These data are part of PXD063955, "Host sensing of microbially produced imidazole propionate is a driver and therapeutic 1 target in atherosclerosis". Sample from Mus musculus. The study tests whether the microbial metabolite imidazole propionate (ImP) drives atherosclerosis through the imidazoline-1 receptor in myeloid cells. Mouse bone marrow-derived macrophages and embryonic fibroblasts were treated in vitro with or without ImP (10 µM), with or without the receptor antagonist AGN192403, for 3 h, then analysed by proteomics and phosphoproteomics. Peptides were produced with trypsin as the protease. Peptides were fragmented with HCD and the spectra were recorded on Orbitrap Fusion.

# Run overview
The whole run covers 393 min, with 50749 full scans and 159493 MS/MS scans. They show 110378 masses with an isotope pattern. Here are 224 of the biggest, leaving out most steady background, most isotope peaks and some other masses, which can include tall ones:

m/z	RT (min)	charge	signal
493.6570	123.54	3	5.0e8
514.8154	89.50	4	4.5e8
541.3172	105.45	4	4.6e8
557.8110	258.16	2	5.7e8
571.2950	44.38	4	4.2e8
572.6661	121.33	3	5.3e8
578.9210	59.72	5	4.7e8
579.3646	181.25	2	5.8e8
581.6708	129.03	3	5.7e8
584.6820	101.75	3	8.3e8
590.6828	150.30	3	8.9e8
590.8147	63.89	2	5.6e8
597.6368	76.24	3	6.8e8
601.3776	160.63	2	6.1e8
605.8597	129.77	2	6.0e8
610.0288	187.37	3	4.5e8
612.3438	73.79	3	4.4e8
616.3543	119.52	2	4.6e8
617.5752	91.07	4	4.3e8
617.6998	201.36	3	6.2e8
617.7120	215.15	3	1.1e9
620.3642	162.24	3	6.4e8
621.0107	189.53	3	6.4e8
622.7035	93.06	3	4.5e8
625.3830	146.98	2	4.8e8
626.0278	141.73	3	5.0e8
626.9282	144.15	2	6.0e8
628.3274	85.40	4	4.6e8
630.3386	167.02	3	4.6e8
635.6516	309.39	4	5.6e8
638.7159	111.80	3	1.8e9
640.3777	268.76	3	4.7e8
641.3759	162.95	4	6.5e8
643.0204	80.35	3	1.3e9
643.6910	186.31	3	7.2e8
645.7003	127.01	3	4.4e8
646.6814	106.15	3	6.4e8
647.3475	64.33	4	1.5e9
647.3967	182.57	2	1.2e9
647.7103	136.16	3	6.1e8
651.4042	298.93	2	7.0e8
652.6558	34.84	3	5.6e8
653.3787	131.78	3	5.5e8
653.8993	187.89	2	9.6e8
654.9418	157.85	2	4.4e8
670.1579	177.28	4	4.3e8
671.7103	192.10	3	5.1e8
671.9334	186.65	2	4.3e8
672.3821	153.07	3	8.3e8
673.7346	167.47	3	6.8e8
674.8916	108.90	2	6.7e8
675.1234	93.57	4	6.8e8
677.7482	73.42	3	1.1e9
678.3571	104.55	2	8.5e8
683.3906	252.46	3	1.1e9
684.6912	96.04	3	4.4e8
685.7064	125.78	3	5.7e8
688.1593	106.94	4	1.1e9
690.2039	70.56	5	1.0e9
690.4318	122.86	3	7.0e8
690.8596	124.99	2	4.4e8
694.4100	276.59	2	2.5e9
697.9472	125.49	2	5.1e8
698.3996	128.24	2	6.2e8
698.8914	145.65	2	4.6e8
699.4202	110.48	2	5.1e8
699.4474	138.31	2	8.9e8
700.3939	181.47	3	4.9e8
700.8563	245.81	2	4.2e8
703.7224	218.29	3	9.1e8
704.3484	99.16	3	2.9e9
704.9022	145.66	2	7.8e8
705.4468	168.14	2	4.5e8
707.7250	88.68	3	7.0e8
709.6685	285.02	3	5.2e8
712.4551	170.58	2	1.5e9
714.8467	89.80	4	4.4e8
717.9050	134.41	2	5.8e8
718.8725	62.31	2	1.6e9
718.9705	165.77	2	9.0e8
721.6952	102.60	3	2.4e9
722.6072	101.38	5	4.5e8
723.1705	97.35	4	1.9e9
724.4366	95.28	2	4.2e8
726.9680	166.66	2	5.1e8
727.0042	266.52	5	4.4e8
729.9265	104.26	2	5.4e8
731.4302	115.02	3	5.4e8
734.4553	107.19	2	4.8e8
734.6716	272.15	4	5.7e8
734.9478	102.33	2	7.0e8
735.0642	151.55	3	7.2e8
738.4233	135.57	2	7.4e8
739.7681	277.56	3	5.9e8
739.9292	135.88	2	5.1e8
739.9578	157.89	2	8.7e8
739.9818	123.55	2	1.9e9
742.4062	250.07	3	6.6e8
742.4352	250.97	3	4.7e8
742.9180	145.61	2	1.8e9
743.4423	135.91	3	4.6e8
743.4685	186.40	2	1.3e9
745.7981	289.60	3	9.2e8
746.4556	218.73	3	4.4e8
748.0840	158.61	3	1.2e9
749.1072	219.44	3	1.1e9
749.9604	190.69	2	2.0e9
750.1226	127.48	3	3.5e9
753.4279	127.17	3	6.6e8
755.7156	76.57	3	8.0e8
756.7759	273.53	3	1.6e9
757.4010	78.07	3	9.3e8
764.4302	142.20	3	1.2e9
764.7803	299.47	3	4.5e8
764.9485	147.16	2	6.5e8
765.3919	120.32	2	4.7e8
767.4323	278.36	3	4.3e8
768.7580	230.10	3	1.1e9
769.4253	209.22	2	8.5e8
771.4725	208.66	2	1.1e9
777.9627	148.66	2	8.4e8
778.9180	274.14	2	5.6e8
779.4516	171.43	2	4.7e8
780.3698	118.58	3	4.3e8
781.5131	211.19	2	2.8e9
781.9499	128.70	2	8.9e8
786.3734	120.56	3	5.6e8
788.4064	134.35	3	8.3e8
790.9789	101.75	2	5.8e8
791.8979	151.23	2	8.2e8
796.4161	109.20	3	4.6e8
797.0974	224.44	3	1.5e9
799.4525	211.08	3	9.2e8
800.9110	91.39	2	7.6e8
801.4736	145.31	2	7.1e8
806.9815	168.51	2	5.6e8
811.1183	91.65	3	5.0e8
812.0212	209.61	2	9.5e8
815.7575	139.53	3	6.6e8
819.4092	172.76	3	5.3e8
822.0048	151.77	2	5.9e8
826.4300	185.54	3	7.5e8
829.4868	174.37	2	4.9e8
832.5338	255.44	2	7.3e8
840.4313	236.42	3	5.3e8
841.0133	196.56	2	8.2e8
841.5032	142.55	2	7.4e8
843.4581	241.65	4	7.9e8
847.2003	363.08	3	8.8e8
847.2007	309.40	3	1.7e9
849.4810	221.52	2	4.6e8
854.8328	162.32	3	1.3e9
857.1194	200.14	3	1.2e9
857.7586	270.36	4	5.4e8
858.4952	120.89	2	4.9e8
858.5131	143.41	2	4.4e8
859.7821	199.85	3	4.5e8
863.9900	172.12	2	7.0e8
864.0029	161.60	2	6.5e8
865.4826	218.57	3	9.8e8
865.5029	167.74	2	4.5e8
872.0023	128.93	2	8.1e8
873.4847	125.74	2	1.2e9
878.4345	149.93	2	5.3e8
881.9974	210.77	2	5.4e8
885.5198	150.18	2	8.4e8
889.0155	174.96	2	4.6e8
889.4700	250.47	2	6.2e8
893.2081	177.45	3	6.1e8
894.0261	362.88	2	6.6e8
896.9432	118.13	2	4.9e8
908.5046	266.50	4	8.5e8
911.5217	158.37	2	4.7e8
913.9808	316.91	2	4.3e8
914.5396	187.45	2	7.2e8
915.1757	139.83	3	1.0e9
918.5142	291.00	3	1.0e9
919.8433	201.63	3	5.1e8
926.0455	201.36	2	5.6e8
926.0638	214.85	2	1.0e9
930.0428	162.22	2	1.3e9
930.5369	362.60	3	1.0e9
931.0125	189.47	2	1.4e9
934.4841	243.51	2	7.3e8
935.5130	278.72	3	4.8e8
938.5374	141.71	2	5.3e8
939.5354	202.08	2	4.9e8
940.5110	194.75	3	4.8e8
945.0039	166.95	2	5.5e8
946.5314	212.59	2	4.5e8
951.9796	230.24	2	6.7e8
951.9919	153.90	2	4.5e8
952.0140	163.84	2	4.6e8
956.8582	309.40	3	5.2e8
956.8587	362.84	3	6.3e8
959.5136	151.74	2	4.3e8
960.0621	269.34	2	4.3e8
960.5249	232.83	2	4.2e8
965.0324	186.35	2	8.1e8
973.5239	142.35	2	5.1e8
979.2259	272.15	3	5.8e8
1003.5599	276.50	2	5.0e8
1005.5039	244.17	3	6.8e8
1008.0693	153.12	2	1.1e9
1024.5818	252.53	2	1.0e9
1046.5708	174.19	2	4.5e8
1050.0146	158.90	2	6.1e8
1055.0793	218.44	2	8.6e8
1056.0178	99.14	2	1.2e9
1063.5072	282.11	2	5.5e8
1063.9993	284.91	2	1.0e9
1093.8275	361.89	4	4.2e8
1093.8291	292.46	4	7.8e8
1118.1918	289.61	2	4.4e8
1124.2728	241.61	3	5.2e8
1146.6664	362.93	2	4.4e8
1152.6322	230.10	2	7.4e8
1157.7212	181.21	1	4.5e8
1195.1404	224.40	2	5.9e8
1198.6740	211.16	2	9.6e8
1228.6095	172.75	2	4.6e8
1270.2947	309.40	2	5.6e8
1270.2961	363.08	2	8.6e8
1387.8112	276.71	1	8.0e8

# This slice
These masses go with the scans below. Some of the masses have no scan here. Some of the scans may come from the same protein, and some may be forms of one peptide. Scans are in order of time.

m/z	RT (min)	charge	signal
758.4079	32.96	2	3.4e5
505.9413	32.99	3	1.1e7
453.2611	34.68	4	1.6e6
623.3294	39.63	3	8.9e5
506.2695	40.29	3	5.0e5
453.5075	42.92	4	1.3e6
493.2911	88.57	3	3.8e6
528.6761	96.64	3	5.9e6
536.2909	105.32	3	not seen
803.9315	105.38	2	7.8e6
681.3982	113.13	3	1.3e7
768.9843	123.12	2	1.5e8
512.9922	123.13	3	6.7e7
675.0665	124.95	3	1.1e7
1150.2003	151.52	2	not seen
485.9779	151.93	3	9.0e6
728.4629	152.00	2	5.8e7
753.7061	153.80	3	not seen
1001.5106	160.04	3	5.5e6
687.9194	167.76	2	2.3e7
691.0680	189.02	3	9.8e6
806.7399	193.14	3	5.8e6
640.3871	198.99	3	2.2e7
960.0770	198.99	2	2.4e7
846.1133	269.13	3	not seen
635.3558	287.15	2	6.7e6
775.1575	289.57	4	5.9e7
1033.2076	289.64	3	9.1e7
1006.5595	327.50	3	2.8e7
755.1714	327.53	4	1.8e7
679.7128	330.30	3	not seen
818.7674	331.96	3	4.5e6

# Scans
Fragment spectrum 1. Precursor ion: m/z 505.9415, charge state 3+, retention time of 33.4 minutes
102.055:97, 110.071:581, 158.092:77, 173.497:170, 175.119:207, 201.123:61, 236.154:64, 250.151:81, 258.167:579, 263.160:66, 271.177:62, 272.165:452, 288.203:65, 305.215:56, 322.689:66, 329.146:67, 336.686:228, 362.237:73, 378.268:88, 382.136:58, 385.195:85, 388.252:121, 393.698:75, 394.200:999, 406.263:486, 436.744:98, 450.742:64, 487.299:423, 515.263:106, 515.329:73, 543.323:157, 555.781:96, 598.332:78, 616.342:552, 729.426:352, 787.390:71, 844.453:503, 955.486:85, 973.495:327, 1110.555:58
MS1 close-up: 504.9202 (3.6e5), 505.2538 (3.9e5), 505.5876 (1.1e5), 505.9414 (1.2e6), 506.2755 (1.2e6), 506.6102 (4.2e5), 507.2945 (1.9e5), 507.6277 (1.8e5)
Ions assigned: y1 at 175.119; y2 at 288.203; y4 at 487.299; y5 at 616.342; y6 at 729.426; y7 at 844.453; y8 at 973.495; y9 at 1110.555; y9++ at 555.781; b1 at 406.263; b2 at 543.323; b2++ at 272.165; b3++ at 336.686; b4 at 787.390; b4++ at 394.200; b5++ at 450.742; b6++ at 515.263; y1-NH3 at 158.092; y2-NH3 at 271.177; y5-H2O at 598.332; y8-H2O at 955.486; b2-H2O++ at 263.160; b4-H2O++ at 385.195; a1 at 378.268; a2 at 515.329; EAQ internal at 329.146; HED internal at 382.136; immonium E at 102.055; immonium H at 110.071; cleaved tag at 305.215
Proposed peptide: [TMTpro]-THEDIEAQIR [very high, 99%]
Source protein: Splicing factor 3B subunit 1 (Sf3b1, Q99NB9)

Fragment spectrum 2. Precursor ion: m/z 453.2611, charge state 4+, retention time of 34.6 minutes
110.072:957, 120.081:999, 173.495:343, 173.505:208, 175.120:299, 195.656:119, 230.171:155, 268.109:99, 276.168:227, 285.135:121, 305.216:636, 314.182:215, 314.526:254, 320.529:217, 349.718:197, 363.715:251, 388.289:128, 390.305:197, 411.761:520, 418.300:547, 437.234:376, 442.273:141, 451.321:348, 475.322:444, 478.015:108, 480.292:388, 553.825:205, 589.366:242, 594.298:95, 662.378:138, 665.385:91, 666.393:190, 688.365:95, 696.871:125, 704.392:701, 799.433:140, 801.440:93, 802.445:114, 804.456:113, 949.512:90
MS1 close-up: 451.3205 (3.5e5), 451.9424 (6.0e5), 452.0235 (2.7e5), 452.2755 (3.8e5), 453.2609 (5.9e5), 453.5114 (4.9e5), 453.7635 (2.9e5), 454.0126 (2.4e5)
Ions assigned: y1 at 175.120; y4++ at 411.761; y5++ at 480.292; y5+++ at 320.529; y6++ at 553.825; y9++ at 696.871; b1 at 418.300; b2 at 475.322; b3 at 589.366; b4 at 704.392; y9-NH3++ at 688.365; a1 at 390.305; FH internal at 285.135; immonium H at 110.072; immonium F at 120.081; cleaved tag at 305.216
Proposed peptide: [TMTpro]-LGNDFHTNK[TMTpro]R [very high, 99%]
Source protein: Small ribosomal subunit protein eS17 (Rps17, P63276)

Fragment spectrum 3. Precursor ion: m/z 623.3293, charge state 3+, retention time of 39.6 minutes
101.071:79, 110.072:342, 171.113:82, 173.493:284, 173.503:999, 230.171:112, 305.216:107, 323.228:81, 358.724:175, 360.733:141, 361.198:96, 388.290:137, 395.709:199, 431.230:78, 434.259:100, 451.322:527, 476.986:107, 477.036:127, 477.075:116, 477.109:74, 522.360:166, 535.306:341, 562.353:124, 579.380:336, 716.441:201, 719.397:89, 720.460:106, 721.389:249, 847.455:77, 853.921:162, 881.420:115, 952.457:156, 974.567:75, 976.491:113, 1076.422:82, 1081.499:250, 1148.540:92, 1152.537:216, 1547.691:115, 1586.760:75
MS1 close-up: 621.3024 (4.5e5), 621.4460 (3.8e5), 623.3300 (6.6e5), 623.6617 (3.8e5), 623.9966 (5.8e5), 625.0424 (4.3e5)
Ions assigned: y1 at 451.322; y2 at 579.380; y3 at 716.441; y3++ at 358.724; b4 at 721.389; b5 at 881.420; b6 at 952.457; b7 at 1081.499; b8 at 1152.537; y2-NH3 at 562.353; immonium Q at 101.071; immonium H at 110.072; cleaved tag at 305.216
Proposed peptide: [TMTpro]-GMEVC[Carbamidomethyl]AEAHQK[TMTpro] [very high, 99%]
Source protein: C-C motif chemokine 7 (Ccl7, Q03366)

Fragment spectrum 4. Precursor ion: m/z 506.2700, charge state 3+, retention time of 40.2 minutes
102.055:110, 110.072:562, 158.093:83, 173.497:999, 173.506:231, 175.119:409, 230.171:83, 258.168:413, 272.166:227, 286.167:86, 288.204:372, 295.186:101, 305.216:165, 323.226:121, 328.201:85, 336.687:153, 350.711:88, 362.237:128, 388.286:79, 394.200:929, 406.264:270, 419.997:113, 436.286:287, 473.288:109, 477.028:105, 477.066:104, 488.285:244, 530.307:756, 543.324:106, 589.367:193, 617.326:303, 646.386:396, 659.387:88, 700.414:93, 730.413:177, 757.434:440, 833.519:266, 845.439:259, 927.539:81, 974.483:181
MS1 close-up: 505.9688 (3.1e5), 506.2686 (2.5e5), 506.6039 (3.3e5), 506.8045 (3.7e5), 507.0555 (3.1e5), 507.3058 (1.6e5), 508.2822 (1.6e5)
Relative to scan 1, this peptide measures about 0.99 Da heavier. The peaks in common include that scan's b1, b2, b2++, b3++, b4++, y1 and y2. Shifted by that mass: scan 1's y4 to 488.285, y5 to 617.326, y6 to 730.413, y7 to 845.439, y8 to 974.483.
Ions assigned: y1 at 175.119; y2 at 288.204; y4 at 488.285; y5 at 617.326; y6 at 730.413; y7 at 845.439; y8 at 974.483; b1 at 406.264; b2 at 543.324; b2++ at 272.166; b3++ at 336.687; b4++ at 394.200; y1-NH3 at 158.093; immonium E at 102.055; immonium H at 110.072; cleaved tag at 305.216
Proposed peptide: [TMTpro]-THEDIEAQ[Deamidated]IR [very high, 98%]
Source protein: Splicing factor 3B subunit 1 (Sf3b1, Q99NB9)

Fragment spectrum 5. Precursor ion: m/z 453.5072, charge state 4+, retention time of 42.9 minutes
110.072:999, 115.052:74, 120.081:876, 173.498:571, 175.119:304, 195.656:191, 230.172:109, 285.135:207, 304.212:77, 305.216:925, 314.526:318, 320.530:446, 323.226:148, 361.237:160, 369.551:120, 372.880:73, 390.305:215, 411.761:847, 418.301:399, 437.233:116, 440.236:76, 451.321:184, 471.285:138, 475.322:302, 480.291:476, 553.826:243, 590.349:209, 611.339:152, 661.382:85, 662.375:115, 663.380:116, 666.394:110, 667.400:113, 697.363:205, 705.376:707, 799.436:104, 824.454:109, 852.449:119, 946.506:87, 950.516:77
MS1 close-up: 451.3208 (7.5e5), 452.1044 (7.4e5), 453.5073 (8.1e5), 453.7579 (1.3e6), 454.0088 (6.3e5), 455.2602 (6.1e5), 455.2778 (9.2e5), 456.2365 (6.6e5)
Relative to scan 2, the neutral mass is about 0.98 Da heavier. Recurring here: that scan's b1, b2, y1, y4++, y5++, y5+++ and y6++. Moved by the same mass, divided by the ion's charge: scan 2's b3 to 590.349, b4 to 705.376, y9++ to 697.363.
Ions assigned: y1 at 175.119; y2++ at 304.212; y3++ at 361.237; y4++ at 411.761; y5++ at 480.291; y5+++ at 320.530; y6++ at 553.826; y6+++ at 369.551; y7++ at 611.339; y9++ at 697.363; b1 at 418.301; b2 at 475.322; b3 at 590.349; b4 at 705.376; b5 at 852.449; y5-H2O++ at 471.285; a1 at 390.305; a5 at 824.454; FH internal at 285.135; immonium H at 110.072; immonium F at 120.081; cleaved tag at 305.216
Proposed peptide: [TMTpro]-LGN[Deamidated]DFHTNK[TMTpro]R [very high, 99%]
Source protein: Small ribosomal subunit protein eS17 (Rps17, P63276)

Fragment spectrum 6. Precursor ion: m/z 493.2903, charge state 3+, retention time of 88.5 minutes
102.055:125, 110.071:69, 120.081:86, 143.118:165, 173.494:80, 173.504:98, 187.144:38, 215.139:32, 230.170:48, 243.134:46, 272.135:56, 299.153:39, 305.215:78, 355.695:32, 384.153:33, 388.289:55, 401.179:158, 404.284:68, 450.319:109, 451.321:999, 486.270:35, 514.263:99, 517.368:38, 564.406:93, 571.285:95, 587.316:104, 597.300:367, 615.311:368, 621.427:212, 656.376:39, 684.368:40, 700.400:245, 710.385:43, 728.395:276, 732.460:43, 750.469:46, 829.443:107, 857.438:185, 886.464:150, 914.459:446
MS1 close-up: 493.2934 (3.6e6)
Ions assigned: y1 at 451.321; y2 at 564.406; y3 at 621.427; y4 at 750.469; b2 at 272.135; b3 at 401.179; b4 at 514.263; b5 at 615.311; b6 at 728.395; b7 at 857.438; b8 at 914.459; y4-H2O at 732.460; b3-NH3 at 384.153; b5-H2O at 597.300; b5-H2O++ at 299.153; b6-H2O at 710.385; b6-H2O++ at 355.695; a4 at 486.270; a5 at 587.316; a6 at 700.400; a7 at 829.443; a8 at 886.464; LT-CO internal at 187.144; LT internal at 215.139; EL internal at 243.134; immonium E at 102.055; cleaved tag at 305.215
Proposed peptide: RDELTLEGIK[TMTpro] [very high, 99%]
Source protein: Eukaryotic initiation factor 4A-III (Eif4a3, Q91VC3)

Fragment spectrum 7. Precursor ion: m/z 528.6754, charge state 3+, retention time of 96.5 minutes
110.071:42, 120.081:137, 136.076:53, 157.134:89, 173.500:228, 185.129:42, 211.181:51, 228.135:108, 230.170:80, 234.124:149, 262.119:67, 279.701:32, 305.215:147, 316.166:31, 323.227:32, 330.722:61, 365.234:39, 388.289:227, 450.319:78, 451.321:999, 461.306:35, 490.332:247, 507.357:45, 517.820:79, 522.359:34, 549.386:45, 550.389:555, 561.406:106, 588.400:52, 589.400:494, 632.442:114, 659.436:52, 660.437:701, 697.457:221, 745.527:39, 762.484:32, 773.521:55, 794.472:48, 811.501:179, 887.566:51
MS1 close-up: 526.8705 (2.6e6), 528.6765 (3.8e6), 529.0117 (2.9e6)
Ions assigned: y1 at 451.321; y2 at 550.389; y3 at 697.457; y4 at 811.501; b2 at 490.332; b3 at 589.400; b4 at 660.437; b4++ at 330.722; b5 at 773.521; b6 at 887.566; b7++ at 517.820; y4-NH3 at 794.472; a3 at 561.406; a4 at 632.442; a5 at 745.527; AI-CO internal at 157.134; AI internal at 185.129; IN internal at 228.135; NF-CO internal at 234.124; NF internal at 262.119; immonium F at 120.081; cleaved tag at 305.215
Proposed peptide: K[TMTpro]GVAINFVK[TMTpro] [high, 90%] / [TMTpro]-KGVAINFVK[TMTpro] [very low, 5%]
The fragments leave the site open.
Source protein: Eukaryotic initiation factor 4A-III (Eif4a3, Q91VC3)

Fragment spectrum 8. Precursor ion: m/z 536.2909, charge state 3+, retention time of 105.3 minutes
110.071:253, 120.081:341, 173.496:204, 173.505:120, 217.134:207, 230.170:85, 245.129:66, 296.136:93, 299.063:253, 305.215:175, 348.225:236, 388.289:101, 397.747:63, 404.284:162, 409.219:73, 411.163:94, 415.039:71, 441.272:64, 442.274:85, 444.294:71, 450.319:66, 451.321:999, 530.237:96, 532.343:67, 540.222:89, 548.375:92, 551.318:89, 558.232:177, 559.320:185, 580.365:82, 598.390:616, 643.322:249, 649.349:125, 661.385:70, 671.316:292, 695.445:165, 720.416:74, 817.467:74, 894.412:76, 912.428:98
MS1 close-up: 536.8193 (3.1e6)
Ions assigned: y4 at 444.294; y5 at 559.320; b1 at 404.284; b2 at 532.343; b3 at 661.385; cleaved tag at 305.215
Proposed peptide: [TMTpro]-VQENC[Carbamidomethyl]IDLVGR [high, 90%]
Source protein: Splicing factor 3B subunit 1 (Sf3b1, Q99NB9)

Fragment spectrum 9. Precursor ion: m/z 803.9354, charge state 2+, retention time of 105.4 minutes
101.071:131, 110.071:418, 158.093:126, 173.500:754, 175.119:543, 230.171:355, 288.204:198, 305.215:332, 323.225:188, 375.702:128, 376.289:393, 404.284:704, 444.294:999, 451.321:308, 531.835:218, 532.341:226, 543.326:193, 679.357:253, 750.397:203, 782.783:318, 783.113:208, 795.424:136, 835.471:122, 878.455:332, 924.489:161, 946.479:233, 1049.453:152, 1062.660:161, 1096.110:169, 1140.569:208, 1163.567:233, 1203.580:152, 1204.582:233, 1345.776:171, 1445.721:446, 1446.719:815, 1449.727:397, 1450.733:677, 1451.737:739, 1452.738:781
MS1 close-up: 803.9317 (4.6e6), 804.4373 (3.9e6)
The same neutral mass as scan 8, at another charge and at about the same time. Shared peaks include scan 8's b1, b2 and y4.
Ions assigned: y1 at 175.119; y4 at 444.294; y8 at 946.479; y10 at 1203.580; b1 at 404.284; b2 at 532.341; b7 at 1163.567; y1-NH3 at 158.093; a1 at 376.289; p-NH3++ at 795.424; immonium Q at 101.071; cleaved tag at 305.215
Proposed peptide: [TMTpro]-VQENC[Carbamidomethyl]IDLVGR [high, 90%]
Source protein: Splicing factor 3B subunit 1 (Sf3b1, Q99NB9)

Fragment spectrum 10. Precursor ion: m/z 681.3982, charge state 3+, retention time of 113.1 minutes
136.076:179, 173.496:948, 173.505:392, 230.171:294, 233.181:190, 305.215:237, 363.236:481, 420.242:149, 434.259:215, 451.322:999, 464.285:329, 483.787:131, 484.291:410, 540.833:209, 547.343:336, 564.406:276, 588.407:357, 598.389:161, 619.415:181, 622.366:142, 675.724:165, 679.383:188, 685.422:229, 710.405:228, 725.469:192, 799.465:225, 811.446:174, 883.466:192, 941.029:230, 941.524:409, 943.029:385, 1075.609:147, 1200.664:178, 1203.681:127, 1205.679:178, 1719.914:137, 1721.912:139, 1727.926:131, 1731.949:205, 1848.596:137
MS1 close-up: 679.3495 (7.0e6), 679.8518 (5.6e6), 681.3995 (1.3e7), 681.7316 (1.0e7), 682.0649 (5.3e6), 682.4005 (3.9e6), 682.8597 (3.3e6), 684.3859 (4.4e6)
Ions assigned: no ion series assigned
Proposed peptide: no peptide assigned

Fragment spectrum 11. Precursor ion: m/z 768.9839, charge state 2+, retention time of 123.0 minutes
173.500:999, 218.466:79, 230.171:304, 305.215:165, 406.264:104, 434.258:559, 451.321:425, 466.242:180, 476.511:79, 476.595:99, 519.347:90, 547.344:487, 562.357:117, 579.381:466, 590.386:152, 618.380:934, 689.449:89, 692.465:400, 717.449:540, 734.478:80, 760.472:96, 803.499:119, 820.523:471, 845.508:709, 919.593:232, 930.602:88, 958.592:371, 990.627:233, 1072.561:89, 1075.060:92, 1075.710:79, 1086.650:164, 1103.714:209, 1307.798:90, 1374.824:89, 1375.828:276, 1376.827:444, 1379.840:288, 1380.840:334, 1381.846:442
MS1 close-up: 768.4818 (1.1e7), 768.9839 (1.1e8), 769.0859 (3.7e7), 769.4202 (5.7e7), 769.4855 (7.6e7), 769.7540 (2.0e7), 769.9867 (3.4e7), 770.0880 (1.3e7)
Ions assigned: y1 at 451.321; y2 at 579.381; y3 at 692.465; y4 at 820.523; y5 at 919.593; y6 at 990.627; y7 at 1103.714; b1 at 434.258; b2 at 547.344; b3 at 618.380; b4 at 717.449; b5 at 845.508; b6 at 958.592; b7 at 1086.650; y2-NH3 at 562.357; y4-NH3 at 803.499; a1 at 406.264; a2 at 519.347; a3 at 590.386; a4 at 689.449; a6 at 930.602; p-NH3++ at 760.472; cleaved tag at 305.215
Proposed peptide: [TMTpro]-ELAVQIQK[TMTpro] [very high, 99%]
Source protein: Eukaryotic initiation factor 4A-III (Eif4a3, Q91VC3)

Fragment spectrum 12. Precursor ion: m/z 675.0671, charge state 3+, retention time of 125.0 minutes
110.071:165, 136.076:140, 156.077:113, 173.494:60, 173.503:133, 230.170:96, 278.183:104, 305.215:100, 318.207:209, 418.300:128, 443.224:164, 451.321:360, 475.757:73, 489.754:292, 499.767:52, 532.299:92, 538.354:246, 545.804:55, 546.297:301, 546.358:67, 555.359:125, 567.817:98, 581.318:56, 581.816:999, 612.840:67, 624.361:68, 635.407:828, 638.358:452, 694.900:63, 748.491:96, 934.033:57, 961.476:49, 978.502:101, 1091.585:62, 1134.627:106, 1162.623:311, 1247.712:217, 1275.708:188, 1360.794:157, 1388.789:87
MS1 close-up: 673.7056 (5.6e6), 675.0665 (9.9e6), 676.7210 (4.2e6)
Ions assigned: y1 at 451.321; y2 at 538.354; y3 at 635.407; y3++ at 318.207; y4 at 748.491; b5 at 978.502; b5++ at 489.754; b6 at 1091.585; b6++ at 546.297; b7 at 1162.623; b7++ at 581.816; b8 at 1275.708; b8++ at 638.358; b9 at 1388.789; b9++ at 694.900; b5-NH3 at 961.476; a7 at 1134.627; a8 at 1247.712; a9 at 1360.794; cleaved tag at 305.215
Proposed peptide: [TMTpro]-RVC[Carbamidomethyl]EEIAIIPSK[TMTpro] [very high, 99%]
Source protein: Small ribosomal subunit protein eS17 (Rps17, P63276)

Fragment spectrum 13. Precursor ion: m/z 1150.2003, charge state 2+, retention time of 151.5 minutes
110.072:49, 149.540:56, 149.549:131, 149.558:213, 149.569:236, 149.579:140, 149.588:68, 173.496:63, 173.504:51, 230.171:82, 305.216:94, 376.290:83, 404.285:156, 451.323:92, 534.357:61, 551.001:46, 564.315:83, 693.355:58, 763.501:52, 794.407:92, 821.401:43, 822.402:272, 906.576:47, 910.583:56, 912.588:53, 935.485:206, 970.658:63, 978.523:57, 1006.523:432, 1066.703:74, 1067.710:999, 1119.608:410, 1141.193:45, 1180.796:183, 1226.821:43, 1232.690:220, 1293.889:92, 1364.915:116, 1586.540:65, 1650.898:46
Ions assigned: y1 at 451.323; y3 at 970.658; y4 at 1067.710; y5 at 1180.796; y6 at 1293.889; y7 at 1364.915; b1 at 404.285; b2 at 564.315; b3 at 693.355; b4 at 822.402; b5 at 935.485; b6 at 1006.523; b7 at 1119.608; b8 at 1232.690; a1 at 376.290; a4 at 794.407; a6 at 978.523; p-H2O++ at 1141.193; cleaved tag at 305.216
Proposed peptide: [TMTpro]-VC[Carbamidomethyl]EEIAIIPSK[TMTpro]K[TMTpro] [very high, 99%]
Source protein: Small ribosomal subunit protein eS17 (Rps17, P63276)

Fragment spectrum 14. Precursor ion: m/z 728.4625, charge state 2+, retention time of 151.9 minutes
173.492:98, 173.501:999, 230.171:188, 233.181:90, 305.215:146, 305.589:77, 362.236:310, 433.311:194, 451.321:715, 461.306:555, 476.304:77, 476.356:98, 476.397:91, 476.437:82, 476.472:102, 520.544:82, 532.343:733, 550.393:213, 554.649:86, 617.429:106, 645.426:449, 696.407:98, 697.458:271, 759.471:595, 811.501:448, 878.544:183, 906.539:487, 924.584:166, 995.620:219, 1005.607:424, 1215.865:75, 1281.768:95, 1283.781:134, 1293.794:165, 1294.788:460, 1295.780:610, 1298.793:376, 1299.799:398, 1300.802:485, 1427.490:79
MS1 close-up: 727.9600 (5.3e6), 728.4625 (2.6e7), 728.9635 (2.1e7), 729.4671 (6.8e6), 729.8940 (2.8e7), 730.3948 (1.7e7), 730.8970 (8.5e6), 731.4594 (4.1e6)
Relative to scan 7, the neutral mass is about 128.09 Da lighter. The peaks in common include that scan's y1, y2, y3 and y4. Shifted by that mass: scan 7's b2 to 362.236 (b1 here), b3 to 461.306 (b2 here), b4 to 532.343 (b3 here), b5 to 645.426 (b4 here), b6 to 759.471 (b5 here).
Ions assigned: y1 at 451.321; y2 at 550.393; y3 at 697.458; y4 at 811.501; y5 at 924.584; y6 at 995.620; b1 at 362.236; b2 at 461.306; b3 at 532.343; b4 at 645.426; b5 at 759.471; b6 at 906.539; b7 at 1005.607; a2 at 433.311; a4 at 617.429; a6 at 878.544; cleaved tag at 305.215
Proposed peptide: [TMTpro]-GVAINFVK[TMTpro] [very high, 99%]
Source protein: Eukaryotic initiation factor 4A-III (Eif4a3, Q91VC3)

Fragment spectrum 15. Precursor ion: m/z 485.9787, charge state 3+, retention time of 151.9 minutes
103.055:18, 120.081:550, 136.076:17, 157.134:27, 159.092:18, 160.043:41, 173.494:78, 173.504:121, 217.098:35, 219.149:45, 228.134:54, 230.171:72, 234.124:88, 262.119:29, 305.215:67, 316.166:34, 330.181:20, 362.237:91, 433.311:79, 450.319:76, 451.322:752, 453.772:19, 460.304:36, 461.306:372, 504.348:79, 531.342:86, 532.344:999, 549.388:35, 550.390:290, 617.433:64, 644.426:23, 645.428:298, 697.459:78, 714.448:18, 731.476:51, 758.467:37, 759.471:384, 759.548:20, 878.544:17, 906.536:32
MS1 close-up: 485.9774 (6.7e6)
Same neutral mass as scan 14, in a different charge state and at about the same time. Shared peaks include scan 14's b2, b3, b4, b5, b6, y1, y2 and y3.
Ions assigned: y1 at 451.322; y2 at 550.390; y3 at 697.459; b1 at 362.237; b2 at 461.306; b3 at 532.344; b4 at 645.428; b5 at 759.471; b6 at 906.536; a2 at 433.311; a3 at 504.348; a4 at 617.433; a5 at 731.476; a6 at 878.544; IN internal at 228.134; NF-CO internal at 234.124; NF internal at 262.119; immonium F at 120.081; cleaved tag at 305.215
Proposed peptide: [TMTpro]-GVAINFVK[TMTpro] [very high, 99%]
Source protein: Eukaryotic initiation factor 4A-III (Eif4a3, Q91VC3)

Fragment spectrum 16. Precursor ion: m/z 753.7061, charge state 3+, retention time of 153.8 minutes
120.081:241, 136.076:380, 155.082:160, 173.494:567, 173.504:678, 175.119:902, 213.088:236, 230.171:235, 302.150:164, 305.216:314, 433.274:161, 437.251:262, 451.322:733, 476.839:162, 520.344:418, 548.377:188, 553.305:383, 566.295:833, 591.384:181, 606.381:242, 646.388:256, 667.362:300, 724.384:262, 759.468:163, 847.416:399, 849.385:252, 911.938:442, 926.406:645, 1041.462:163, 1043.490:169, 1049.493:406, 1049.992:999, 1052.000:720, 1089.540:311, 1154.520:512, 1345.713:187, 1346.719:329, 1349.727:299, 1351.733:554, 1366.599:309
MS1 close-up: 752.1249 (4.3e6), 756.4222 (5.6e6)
Ions assigned: y1 at 175.119; y3 at 437.251; y4 at 566.295; y7 at 926.406; y9 at 1154.520; y11 at 1366.599; b3 at 606.381; b7++ at 553.305; b9++ at 667.362; b10++ at 724.384; b12++ at 847.416; b13++ at 911.938; immonium Y at 136.076; cleaved tag at 305.216
Proposed peptide: [TMTpro]-ISTMRPDIDNMDEYVR [very high, 99%]
Source protein: Splicing factor 3B subunit 1 (Sf3b1, Q99NB9)

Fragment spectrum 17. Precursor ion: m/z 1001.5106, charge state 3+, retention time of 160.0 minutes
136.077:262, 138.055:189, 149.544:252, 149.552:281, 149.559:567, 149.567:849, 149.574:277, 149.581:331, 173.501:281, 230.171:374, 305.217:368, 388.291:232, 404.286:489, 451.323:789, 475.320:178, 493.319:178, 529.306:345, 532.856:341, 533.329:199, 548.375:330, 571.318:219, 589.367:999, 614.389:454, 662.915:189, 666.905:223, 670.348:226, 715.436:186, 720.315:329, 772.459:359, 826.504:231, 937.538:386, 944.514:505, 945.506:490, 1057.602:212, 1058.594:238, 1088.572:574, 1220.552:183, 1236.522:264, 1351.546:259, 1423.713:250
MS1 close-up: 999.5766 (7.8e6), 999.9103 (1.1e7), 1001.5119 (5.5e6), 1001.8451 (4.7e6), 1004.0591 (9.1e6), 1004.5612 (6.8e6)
Ions assigned: y6 at 720.315; y10 at 1236.522; y11 at 1351.546; b1 at 404.286; b2 at 533.329; b4++ at 532.856; b6++ at 662.915; b9++ at 826.504; b3-H2O at 614.389; immonium Y at 136.077; cleaved tag at 305.217
Proposed peptide: [TMTpro]-VEVK[TMTpro]PYVLDDQLC[Carbamidomethyl]DEC[Carbamidomethyl]QGAR [high, 90%]
Source protein: Cytoplasmic polyadenylation element-binding protein 4 (Cpeb4, Q7TN98)

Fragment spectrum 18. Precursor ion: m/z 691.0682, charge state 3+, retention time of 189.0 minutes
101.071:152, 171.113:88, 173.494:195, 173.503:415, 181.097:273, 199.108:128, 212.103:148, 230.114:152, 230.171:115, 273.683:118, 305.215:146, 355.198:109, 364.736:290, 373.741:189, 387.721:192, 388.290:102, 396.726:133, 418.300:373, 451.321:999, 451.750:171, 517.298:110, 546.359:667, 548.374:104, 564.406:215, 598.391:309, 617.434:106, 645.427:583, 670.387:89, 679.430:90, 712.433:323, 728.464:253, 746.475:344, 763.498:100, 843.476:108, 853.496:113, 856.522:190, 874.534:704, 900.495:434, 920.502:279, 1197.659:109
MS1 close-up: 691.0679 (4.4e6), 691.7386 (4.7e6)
Ions assigned: y1 at 451.321; y2 at 598.391; y3 at 712.433; y4 at 843.476; y5 at 900.495; y8 at 1197.659; b1 at 418.300; b2 at 546.359; b3 at 645.427; b4 at 746.475; b5 at 874.534; b4-H2O at 728.464; b5-H2O at 856.522; a3 at 617.434; PT-CO internal at 171.113; PT-H2O internal at 181.097; PT internal at 199.108; TQ-H2O internal at 212.103; TQ internal at 230.114; PTVG internal at 355.198; immonium Q at 101.071; cleaved tag at 305.215
Proposed peptide: [TMTpro]-LQVTQPTVGMNFK[TMTpro] [very high, 99%]
Source protein: Small ribosomal subunit protein eS17 (Rps17, P63276)

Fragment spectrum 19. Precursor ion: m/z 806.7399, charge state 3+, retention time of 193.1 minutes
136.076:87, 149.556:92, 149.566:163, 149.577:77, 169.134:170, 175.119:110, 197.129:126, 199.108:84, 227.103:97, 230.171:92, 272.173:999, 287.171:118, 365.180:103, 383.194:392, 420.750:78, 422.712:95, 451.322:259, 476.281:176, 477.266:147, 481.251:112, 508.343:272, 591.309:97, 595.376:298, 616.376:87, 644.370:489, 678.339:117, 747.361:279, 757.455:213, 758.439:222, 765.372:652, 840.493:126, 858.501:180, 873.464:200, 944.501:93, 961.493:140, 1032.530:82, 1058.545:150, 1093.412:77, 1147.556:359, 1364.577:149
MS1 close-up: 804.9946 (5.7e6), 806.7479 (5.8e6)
Ions assigned: y1 at 175.119; y2 at 272.173; y11 at 1364.577; b3 at 476.281; b5 at 644.370; b6 at 757.455; b7 at 858.501; b7-H2O at 840.493; a5 at 616.376
Proposed peptide: [TMTpro]-GGGPALTPVPEFC[Carbamidomethyl]TEDVDPR [high, 90%]
Source protein: Beta-1,3-glucosyltransferase (B3glct, Q8BHT6)

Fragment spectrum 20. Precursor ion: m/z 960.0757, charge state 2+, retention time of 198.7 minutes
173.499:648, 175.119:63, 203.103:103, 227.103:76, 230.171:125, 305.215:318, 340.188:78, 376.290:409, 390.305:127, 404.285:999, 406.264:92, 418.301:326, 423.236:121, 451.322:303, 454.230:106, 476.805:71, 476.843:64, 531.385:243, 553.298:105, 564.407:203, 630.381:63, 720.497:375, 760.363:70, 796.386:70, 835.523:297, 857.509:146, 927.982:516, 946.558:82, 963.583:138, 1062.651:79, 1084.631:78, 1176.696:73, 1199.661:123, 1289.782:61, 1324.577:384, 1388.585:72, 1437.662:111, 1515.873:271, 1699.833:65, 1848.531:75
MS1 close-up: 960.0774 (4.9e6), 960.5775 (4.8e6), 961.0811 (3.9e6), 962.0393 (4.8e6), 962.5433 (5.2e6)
Ions assigned: y1 at 451.322; y2 at 564.407; y4 at 720.497; y5 at 835.523; y6 at 963.583; y7 at 1062.651; y8 at 1176.696; y9 at 1289.782; y11 at 1515.873; b1 at 404.285; b3 at 630.381; b5 at 857.509; b7 at 1084.631; b8 at 1199.661; y6-NH3 at 946.558; a1 at 376.290; PE internal at 227.103; PEL internal at 340.188; PELN internal at 454.230; PELNV internal at 553.298; cleaved tag at 305.215
Proposed peptide: [TMTpro]-VPELNVQN[Deamidated]GVLK[TMTpro] [very high, 99%]
Source protein: Splicing factor 3B subunit 1 (Sf3b1, Q99NB9)

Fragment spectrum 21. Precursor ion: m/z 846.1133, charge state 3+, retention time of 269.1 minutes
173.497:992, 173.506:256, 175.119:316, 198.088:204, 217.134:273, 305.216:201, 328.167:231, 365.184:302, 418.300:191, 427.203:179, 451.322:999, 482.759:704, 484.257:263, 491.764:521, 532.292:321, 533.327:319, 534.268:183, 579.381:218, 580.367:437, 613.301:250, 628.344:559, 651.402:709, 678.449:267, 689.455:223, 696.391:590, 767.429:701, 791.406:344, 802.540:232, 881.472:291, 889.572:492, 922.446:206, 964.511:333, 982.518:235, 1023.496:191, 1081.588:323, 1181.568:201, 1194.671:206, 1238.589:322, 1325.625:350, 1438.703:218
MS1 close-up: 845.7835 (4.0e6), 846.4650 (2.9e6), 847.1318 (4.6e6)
Ions assigned: y1 at 175.119; y4 at 534.268; b1 at 418.300; b2 at 533.327; b3 at 696.391; b5 at 881.472; cleaved tag at 305.216
Proposed peptide: [TMTpro]-LDYGQHVVAGTPGRVFDMIR as its M+1 isotope [moderate, 65%] / something unlisted [very low, 35%]
Source protein: Eukaryotic initiation factor 4A-III (Eif4a3, Q91VC3), if the peptide is right

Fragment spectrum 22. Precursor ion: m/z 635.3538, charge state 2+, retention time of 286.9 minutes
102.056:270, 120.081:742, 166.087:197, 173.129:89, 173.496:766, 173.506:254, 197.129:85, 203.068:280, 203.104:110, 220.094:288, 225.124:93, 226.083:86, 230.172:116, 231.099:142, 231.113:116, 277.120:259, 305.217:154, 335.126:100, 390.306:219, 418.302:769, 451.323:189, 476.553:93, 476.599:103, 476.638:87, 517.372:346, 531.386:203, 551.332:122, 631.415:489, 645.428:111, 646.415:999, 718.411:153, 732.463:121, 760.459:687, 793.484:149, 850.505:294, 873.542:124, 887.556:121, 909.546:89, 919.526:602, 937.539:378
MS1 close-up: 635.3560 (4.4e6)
Ions assigned: y2 at 220.094; b1 at 418.302; b2 at 531.386; b3 at 646.415; b4 at 793.484; b5 at 850.505; b6 at 937.539; y2-NH3 at 203.068; b6-H2O at 919.526; a1 at 390.306; a6 at 909.546; immonium F at 120.081; cleaved tag at 305.217
Proposed peptide: [TMTpro]-LLDFGSLSN [very high, 99%]
Source protein: Small ribosomal subunit protein eS17 (Rps17, P63276)

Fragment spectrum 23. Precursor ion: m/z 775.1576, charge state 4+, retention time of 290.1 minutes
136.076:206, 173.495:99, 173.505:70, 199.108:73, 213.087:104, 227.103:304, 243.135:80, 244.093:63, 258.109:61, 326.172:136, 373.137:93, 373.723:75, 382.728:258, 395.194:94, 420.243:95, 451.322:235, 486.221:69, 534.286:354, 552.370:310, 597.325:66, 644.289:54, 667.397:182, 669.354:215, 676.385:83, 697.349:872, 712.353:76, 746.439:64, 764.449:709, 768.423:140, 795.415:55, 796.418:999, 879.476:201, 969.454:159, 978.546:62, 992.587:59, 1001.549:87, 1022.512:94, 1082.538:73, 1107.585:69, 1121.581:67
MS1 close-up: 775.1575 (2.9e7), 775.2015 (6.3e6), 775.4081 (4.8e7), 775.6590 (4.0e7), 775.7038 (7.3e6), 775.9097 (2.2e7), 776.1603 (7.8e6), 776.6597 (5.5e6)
Ions assigned: y1 at 451.322; y2 at 552.370; y3 at 667.397; y4 at 764.449; y4++ at 382.728; y5 at 879.476; y6 at 978.546; y7 at 1107.585; b1 at 420.243; b2 at 534.286; b3 at 697.349; b4 at 796.418; b6 at 1022.512; b7 at 1121.581; y4-H2O at 746.439; y4-H2O++ at 373.723; a3 at 669.354; a4 at 768.423; PE-CO internal at 199.108; DP internal at 213.087; PE internal at 227.103; EI internal at 243.135; DQ internal at 244.093; QE internal at 258.109; VPE internal at 326.172; DQE internal at 373.137; LDQE internal at 486.221; PEVSAL internal at 597.325; immonium Y at 136.076
Proposed peptide: [TMTpro]-DNYVPEVSALDQEIIEVDPDTK[TMTpro] [very high, 99%]
Source protein: Small ribosomal subunit protein eS17 (Rps17, P63276)

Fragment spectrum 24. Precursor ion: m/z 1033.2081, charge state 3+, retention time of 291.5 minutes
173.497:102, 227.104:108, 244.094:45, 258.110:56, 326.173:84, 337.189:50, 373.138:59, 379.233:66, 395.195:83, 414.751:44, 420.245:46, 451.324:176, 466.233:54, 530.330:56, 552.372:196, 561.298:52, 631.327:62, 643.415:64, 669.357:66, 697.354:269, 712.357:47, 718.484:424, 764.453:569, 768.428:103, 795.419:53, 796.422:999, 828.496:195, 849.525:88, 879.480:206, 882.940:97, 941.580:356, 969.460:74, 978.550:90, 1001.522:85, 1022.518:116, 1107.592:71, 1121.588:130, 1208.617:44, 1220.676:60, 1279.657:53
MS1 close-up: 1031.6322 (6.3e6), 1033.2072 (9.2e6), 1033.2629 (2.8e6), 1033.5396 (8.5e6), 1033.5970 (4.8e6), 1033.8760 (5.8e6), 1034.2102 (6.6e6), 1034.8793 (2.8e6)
Same neutral mass as scan 23, at another charge. The peaks in common include scan 23's b6, b7, y1, y2, y4, y5, y6 and y7.
Ions assigned: y1 at 451.324; y2 at 552.372; y4 at 764.453; y5 at 879.480; y6 at 978.550; y7 at 1107.592; y8 at 1220.676; b1 at 420.245; b3 at 697.354; b4 at 796.422; b6 at 1022.518; b7 at 1121.588; b8 at 1208.617; b9 at 1279.657; a3 at 669.357; a4 at 768.428; PE internal at 227.104; DQ internal at 244.094; QE internal at 258.110; VPE internal at 326.173; DQE internal at 373.138
Proposed peptide: [TMTpro]-DNYVPEVSALDQEIIEVDPDTK[TMTpro] [very high, 99%]
Source protein: Small ribosomal subunit protein eS17 (Rps17, P63276)

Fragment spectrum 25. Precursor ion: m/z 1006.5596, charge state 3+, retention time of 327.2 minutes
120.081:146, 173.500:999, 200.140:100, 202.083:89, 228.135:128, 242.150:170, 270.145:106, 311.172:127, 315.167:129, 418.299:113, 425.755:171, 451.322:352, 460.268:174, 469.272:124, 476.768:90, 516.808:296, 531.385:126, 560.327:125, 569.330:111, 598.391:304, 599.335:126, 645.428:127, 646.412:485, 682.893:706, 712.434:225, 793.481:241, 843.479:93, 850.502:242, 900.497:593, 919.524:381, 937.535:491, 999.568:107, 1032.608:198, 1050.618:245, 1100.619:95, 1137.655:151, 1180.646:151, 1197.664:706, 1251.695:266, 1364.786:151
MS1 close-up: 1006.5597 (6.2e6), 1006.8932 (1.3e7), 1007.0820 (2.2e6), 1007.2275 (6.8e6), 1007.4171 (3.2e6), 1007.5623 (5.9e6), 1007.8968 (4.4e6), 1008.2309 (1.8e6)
Compared with scan 18, the neutral mass is about 946.47 Da heavier. Shared peaks include that scan's b1, y1, y2, y3, y4, y5 and y8.
Ions assigned: y1 at 451.322; y2 at 598.391; y3 at 712.434; y4 at 843.479; y5 at 900.497; y6 at 999.568; y7 at 1100.619; y8 at 1197.664; y8++ at 599.335; b1 at 418.299; b2 at 531.385; b3 at 646.412; b4 at 793.481; b5 at 850.502; b6 at 937.535; b7 at 1050.618; b8 at 1137.655; b9 at 1251.695; b10 at 1364.786; y8-NH3 at 1180.646; b6-H2O at 919.524; b7-H2O at 1032.608; NL-CO internal at 200.140; SN internal at 202.083; NL internal at 228.135; LQ internal at 242.150; LSN internal at 315.167; immonium F at 120.081
Proposed peptide: [TMTpro]-LLDFGSLSNLQVTQPTVGMNFK[TMTpro] [very high, 99%]
Source protein: Small ribosomal subunit protein eS17 (Rps17, P63276)

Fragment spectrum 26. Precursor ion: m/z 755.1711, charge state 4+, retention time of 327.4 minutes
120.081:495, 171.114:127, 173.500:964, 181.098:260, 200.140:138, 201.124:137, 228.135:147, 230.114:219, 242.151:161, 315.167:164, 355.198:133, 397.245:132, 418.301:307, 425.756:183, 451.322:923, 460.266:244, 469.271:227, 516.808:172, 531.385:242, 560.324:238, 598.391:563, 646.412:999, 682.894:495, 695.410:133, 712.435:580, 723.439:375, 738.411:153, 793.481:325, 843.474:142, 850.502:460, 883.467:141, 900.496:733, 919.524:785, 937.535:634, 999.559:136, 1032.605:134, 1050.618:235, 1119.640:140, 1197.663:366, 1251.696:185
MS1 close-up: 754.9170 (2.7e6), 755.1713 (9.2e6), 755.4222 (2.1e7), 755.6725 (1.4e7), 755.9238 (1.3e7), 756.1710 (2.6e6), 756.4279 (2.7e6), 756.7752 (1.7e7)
The same neutral mass as scan 25, at another charge and at about the same time. Shared peaks include scan 25's b9, y1, y2, y3, y4, y5, y6 and y8.
Ions assigned: y1 at 451.322; y2 at 598.391; y3 at 712.435; y4 at 843.474; y5 at 900.496; y6 at 999.559; y8 at 1197.663; b1 at 418.301; b2 at 531.385; b3 at 646.412; b4 at 793.481; b5 at 850.502; b6 at 937.535; b7 at 1050.618; b9 at 1251.696; y3-NH3 at 695.410; y5-NH3 at 883.467; b6-H2O at 919.524; b7-H2O at 1032.605; b8-H2O at 1119.640; NL-CO internal at 200.140; SL internal at 201.124; NL internal at 228.135; TQ internal at 230.114; LQ internal at 242.151; LSN internal at 315.167; PTVG internal at 355.198; immonium F at 120.081
Proposed peptide: [TMTpro]-LLDFGSLSNLQVTQPTVGMNFK[TMTpro] [very high, 99%]
Source protein: Small ribosomal subunit protein eS17 (Rps17, P63276)

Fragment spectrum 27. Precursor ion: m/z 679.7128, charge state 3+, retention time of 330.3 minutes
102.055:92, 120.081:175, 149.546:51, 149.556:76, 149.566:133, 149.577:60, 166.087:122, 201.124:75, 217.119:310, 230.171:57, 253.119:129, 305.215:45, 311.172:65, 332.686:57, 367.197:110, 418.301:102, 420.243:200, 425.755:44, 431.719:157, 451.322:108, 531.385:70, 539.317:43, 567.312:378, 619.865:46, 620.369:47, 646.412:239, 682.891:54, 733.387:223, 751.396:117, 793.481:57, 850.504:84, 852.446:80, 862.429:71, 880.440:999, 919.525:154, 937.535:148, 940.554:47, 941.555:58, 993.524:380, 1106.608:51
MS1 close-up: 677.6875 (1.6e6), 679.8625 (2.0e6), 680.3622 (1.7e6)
Compared with scan 22, the neutral mass is about 767.42 Da heavier. The peaks in common include that scan's b1, b2, b3, b4, b5 and b6.
Ions assigned: y2 at 217.119; b1 at 418.301; b2 at 531.385; b3 at 646.412; b4 at 793.481; b5 at 850.504; b6 at 937.535; y1-H2O at 102.055; b6-H2O at 919.525; immonium F at 120.081; cleaved tag at 305.215
Proposed peptide: [TMTpro]-LLDFGSLSNLQVTQPT [high, 90%]
Source protein: Small ribosomal subunit protein eS17 (Rps17, P63276)

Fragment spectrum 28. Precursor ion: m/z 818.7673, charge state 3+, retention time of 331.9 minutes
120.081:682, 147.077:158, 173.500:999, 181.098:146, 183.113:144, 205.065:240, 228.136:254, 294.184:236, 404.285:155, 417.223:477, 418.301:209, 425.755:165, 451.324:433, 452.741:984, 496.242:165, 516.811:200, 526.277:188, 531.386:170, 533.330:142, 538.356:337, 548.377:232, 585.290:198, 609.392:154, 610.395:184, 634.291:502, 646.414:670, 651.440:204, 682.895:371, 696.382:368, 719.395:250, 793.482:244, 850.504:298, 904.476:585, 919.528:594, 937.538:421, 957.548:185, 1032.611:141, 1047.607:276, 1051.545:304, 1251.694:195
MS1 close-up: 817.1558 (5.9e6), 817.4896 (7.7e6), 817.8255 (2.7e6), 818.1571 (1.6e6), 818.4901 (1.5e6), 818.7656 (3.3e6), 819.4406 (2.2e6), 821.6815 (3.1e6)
Compared with scan 27, this peptide measures about 417.16 Da heavier. Recurring here: that scan's b1, b2, b3, b4, b5 and b6. Moved by the same mass: that scan's y2 to 634.291 (y6 here).
Ions assigned: y6 at 634.291; b1 at 418.301; b2 at 531.386; b3 at 646.414; b4 at 793.482; b5 at 850.504; b6 at 937.538; b9 at 1251.694; b6-H2O at 919.528; b7-H2O at 1032.611; immonium F at 120.081
Proposed peptide: [TMTpro]-LLDFGSLSNLQVTQPTVGM[Oxidation]N [high, 85%] / [TMTpro]-LLDFGSLSNLQVTQP[Oxidation]TVGMN [very low, 5%]
The fragments leave the site open.
Source protein: Small ribosomal subunit protein eS17 (Rps17, P63276)

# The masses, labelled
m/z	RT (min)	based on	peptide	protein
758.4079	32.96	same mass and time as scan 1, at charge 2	[TMTpro]-THEDIEAQIR	Sf3b1
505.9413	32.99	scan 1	[TMTpro]-THEDIEAQIR	Sf3b1
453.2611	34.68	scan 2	[TMTpro]-LGNDFHTNK[TMTpro]R	Rps17
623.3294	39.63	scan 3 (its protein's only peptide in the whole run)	[TMTpro]-GMEVC[Carbamidomethyl]AEAHQK[TMTpro]	Ccl7 (rests on one peptide)
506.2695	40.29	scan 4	[TMTpro]-THEDIEAQ[Deamidated]IR	Sf3b1
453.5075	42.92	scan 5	[TMTpro]-LGN[Deamidated]DFHTNK[TMTpro]R	Rps17
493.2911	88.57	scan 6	RDELTLEGIK[TMTpro]	Eif4a3
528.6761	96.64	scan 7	K[TMTpro]GVAINFVK[TMTpro] (site uncertain)	Eif4a3
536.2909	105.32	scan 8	[TMTpro]-VQENC[Carbamidomethyl]IDLVGR	Sf3b1
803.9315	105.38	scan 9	[TMTpro]-VQENC[Carbamidomethyl]IDLVGR	Sf3b1
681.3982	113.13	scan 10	no label	-
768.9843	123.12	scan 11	[TMTpro]-ELAVQIQK[TMTpro]	Eif4a3
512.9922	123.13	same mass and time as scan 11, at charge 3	[TMTpro]-ELAVQIQK[TMTpro]	Eif4a3
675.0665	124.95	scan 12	[TMTpro]-RVC[Carbamidomethyl]EEIAIIPSK[TMTpro]	Rps17
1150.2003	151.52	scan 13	[TMTpro]-VC[Carbamidomethyl]EEIAIIPSK[TMTpro]K[TMTpro]	Rps17
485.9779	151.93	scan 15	[TMTpro]-GVAINFVK[TMTpro]	Eif4a3
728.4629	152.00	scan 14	[TMTpro]-GVAINFVK[TMTpro]	Eif4a3
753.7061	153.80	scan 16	[TMTpro]-ISTMRPDIDNMDEYVR	Sf3b1
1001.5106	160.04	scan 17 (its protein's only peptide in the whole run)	[TMTpro]-VEVK[TMTpro]PYVLDDQLC[Carbamidomethyl]DEC[Carbamidomethyl]QGAR	Cpeb4 (rests on one peptide)
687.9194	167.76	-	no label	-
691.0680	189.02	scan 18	[TMTpro]-LQVTQPTVGMNFK[TMTpro]	Rps17
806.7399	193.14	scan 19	[TMTpro]-GGGPALTPVPEFC[Carbamidomethyl]TEDVDPR	B3glct
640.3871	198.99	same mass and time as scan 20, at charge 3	[TMTpro]-VPELNVQN[Deamidated]GVLK[TMTpro]	Sf3b1
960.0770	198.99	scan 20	[TMTpro]-VPELNVQN[Deamidated]GVLK[TMTpro]	Sf3b1
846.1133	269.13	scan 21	[TMTpro]-LDYGQHVVAGTPGRVFDMIR as its M+1 isotope (uncertain)	Eif4a3, if the peptide is right
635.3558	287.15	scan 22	[TMTpro]-LLDFGSLSN	Rps17
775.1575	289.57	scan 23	[TMTpro]-DNYVPEVSALDQEIIEVDPDTK[TMTpro]	Rps17
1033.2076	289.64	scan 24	[TMTpro]-DNYVPEVSALDQEIIEVDPDTK[TMTpro]	Rps17
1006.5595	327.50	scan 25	[TMTpro]-LLDFGSLSNLQVTQPTVGMNFK[TMTpro]	Rps17
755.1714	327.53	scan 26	[TMTpro]-LLDFGSLSNLQVTQPTVGMNFK[TMTpro]	Rps17
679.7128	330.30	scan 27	[TMTpro]-LLDFGSLSNLQVTQPT	Rps17
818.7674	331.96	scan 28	[TMTpro]-LLDFGSLSNLQVTQPTVGM[Oxidation]N (site uncertain)	Rps17

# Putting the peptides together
- Scans 1, 4, 8, 9, 16 and 20: 4 peptides of Splicing factor 3B subunit 1 (Sf3b1, Q99NB9). These scans cover residues 7-16, 610-625, 1031-1041 and 1138-1149 of its 1304 residues.
- Scans 2, 5, 12, 13, 18, 22, 23, 24, 25, 26, 27 and 28: 9 peptides of Small ribosomal subunit protein eS17 (Rps17, P63276). These scans cover residues 24-45, 82-103 and 108-129 of its 135 residues.
- Scans 6, 7, 11, 14 and 15: 4 peptides of Eukaryotic initiation factor 4A-III (Eif4a3, Q91VC3). These scans cover residues 117-124, 243-252 and 374-382 of its 411 residues. Scan 21 may belong here too.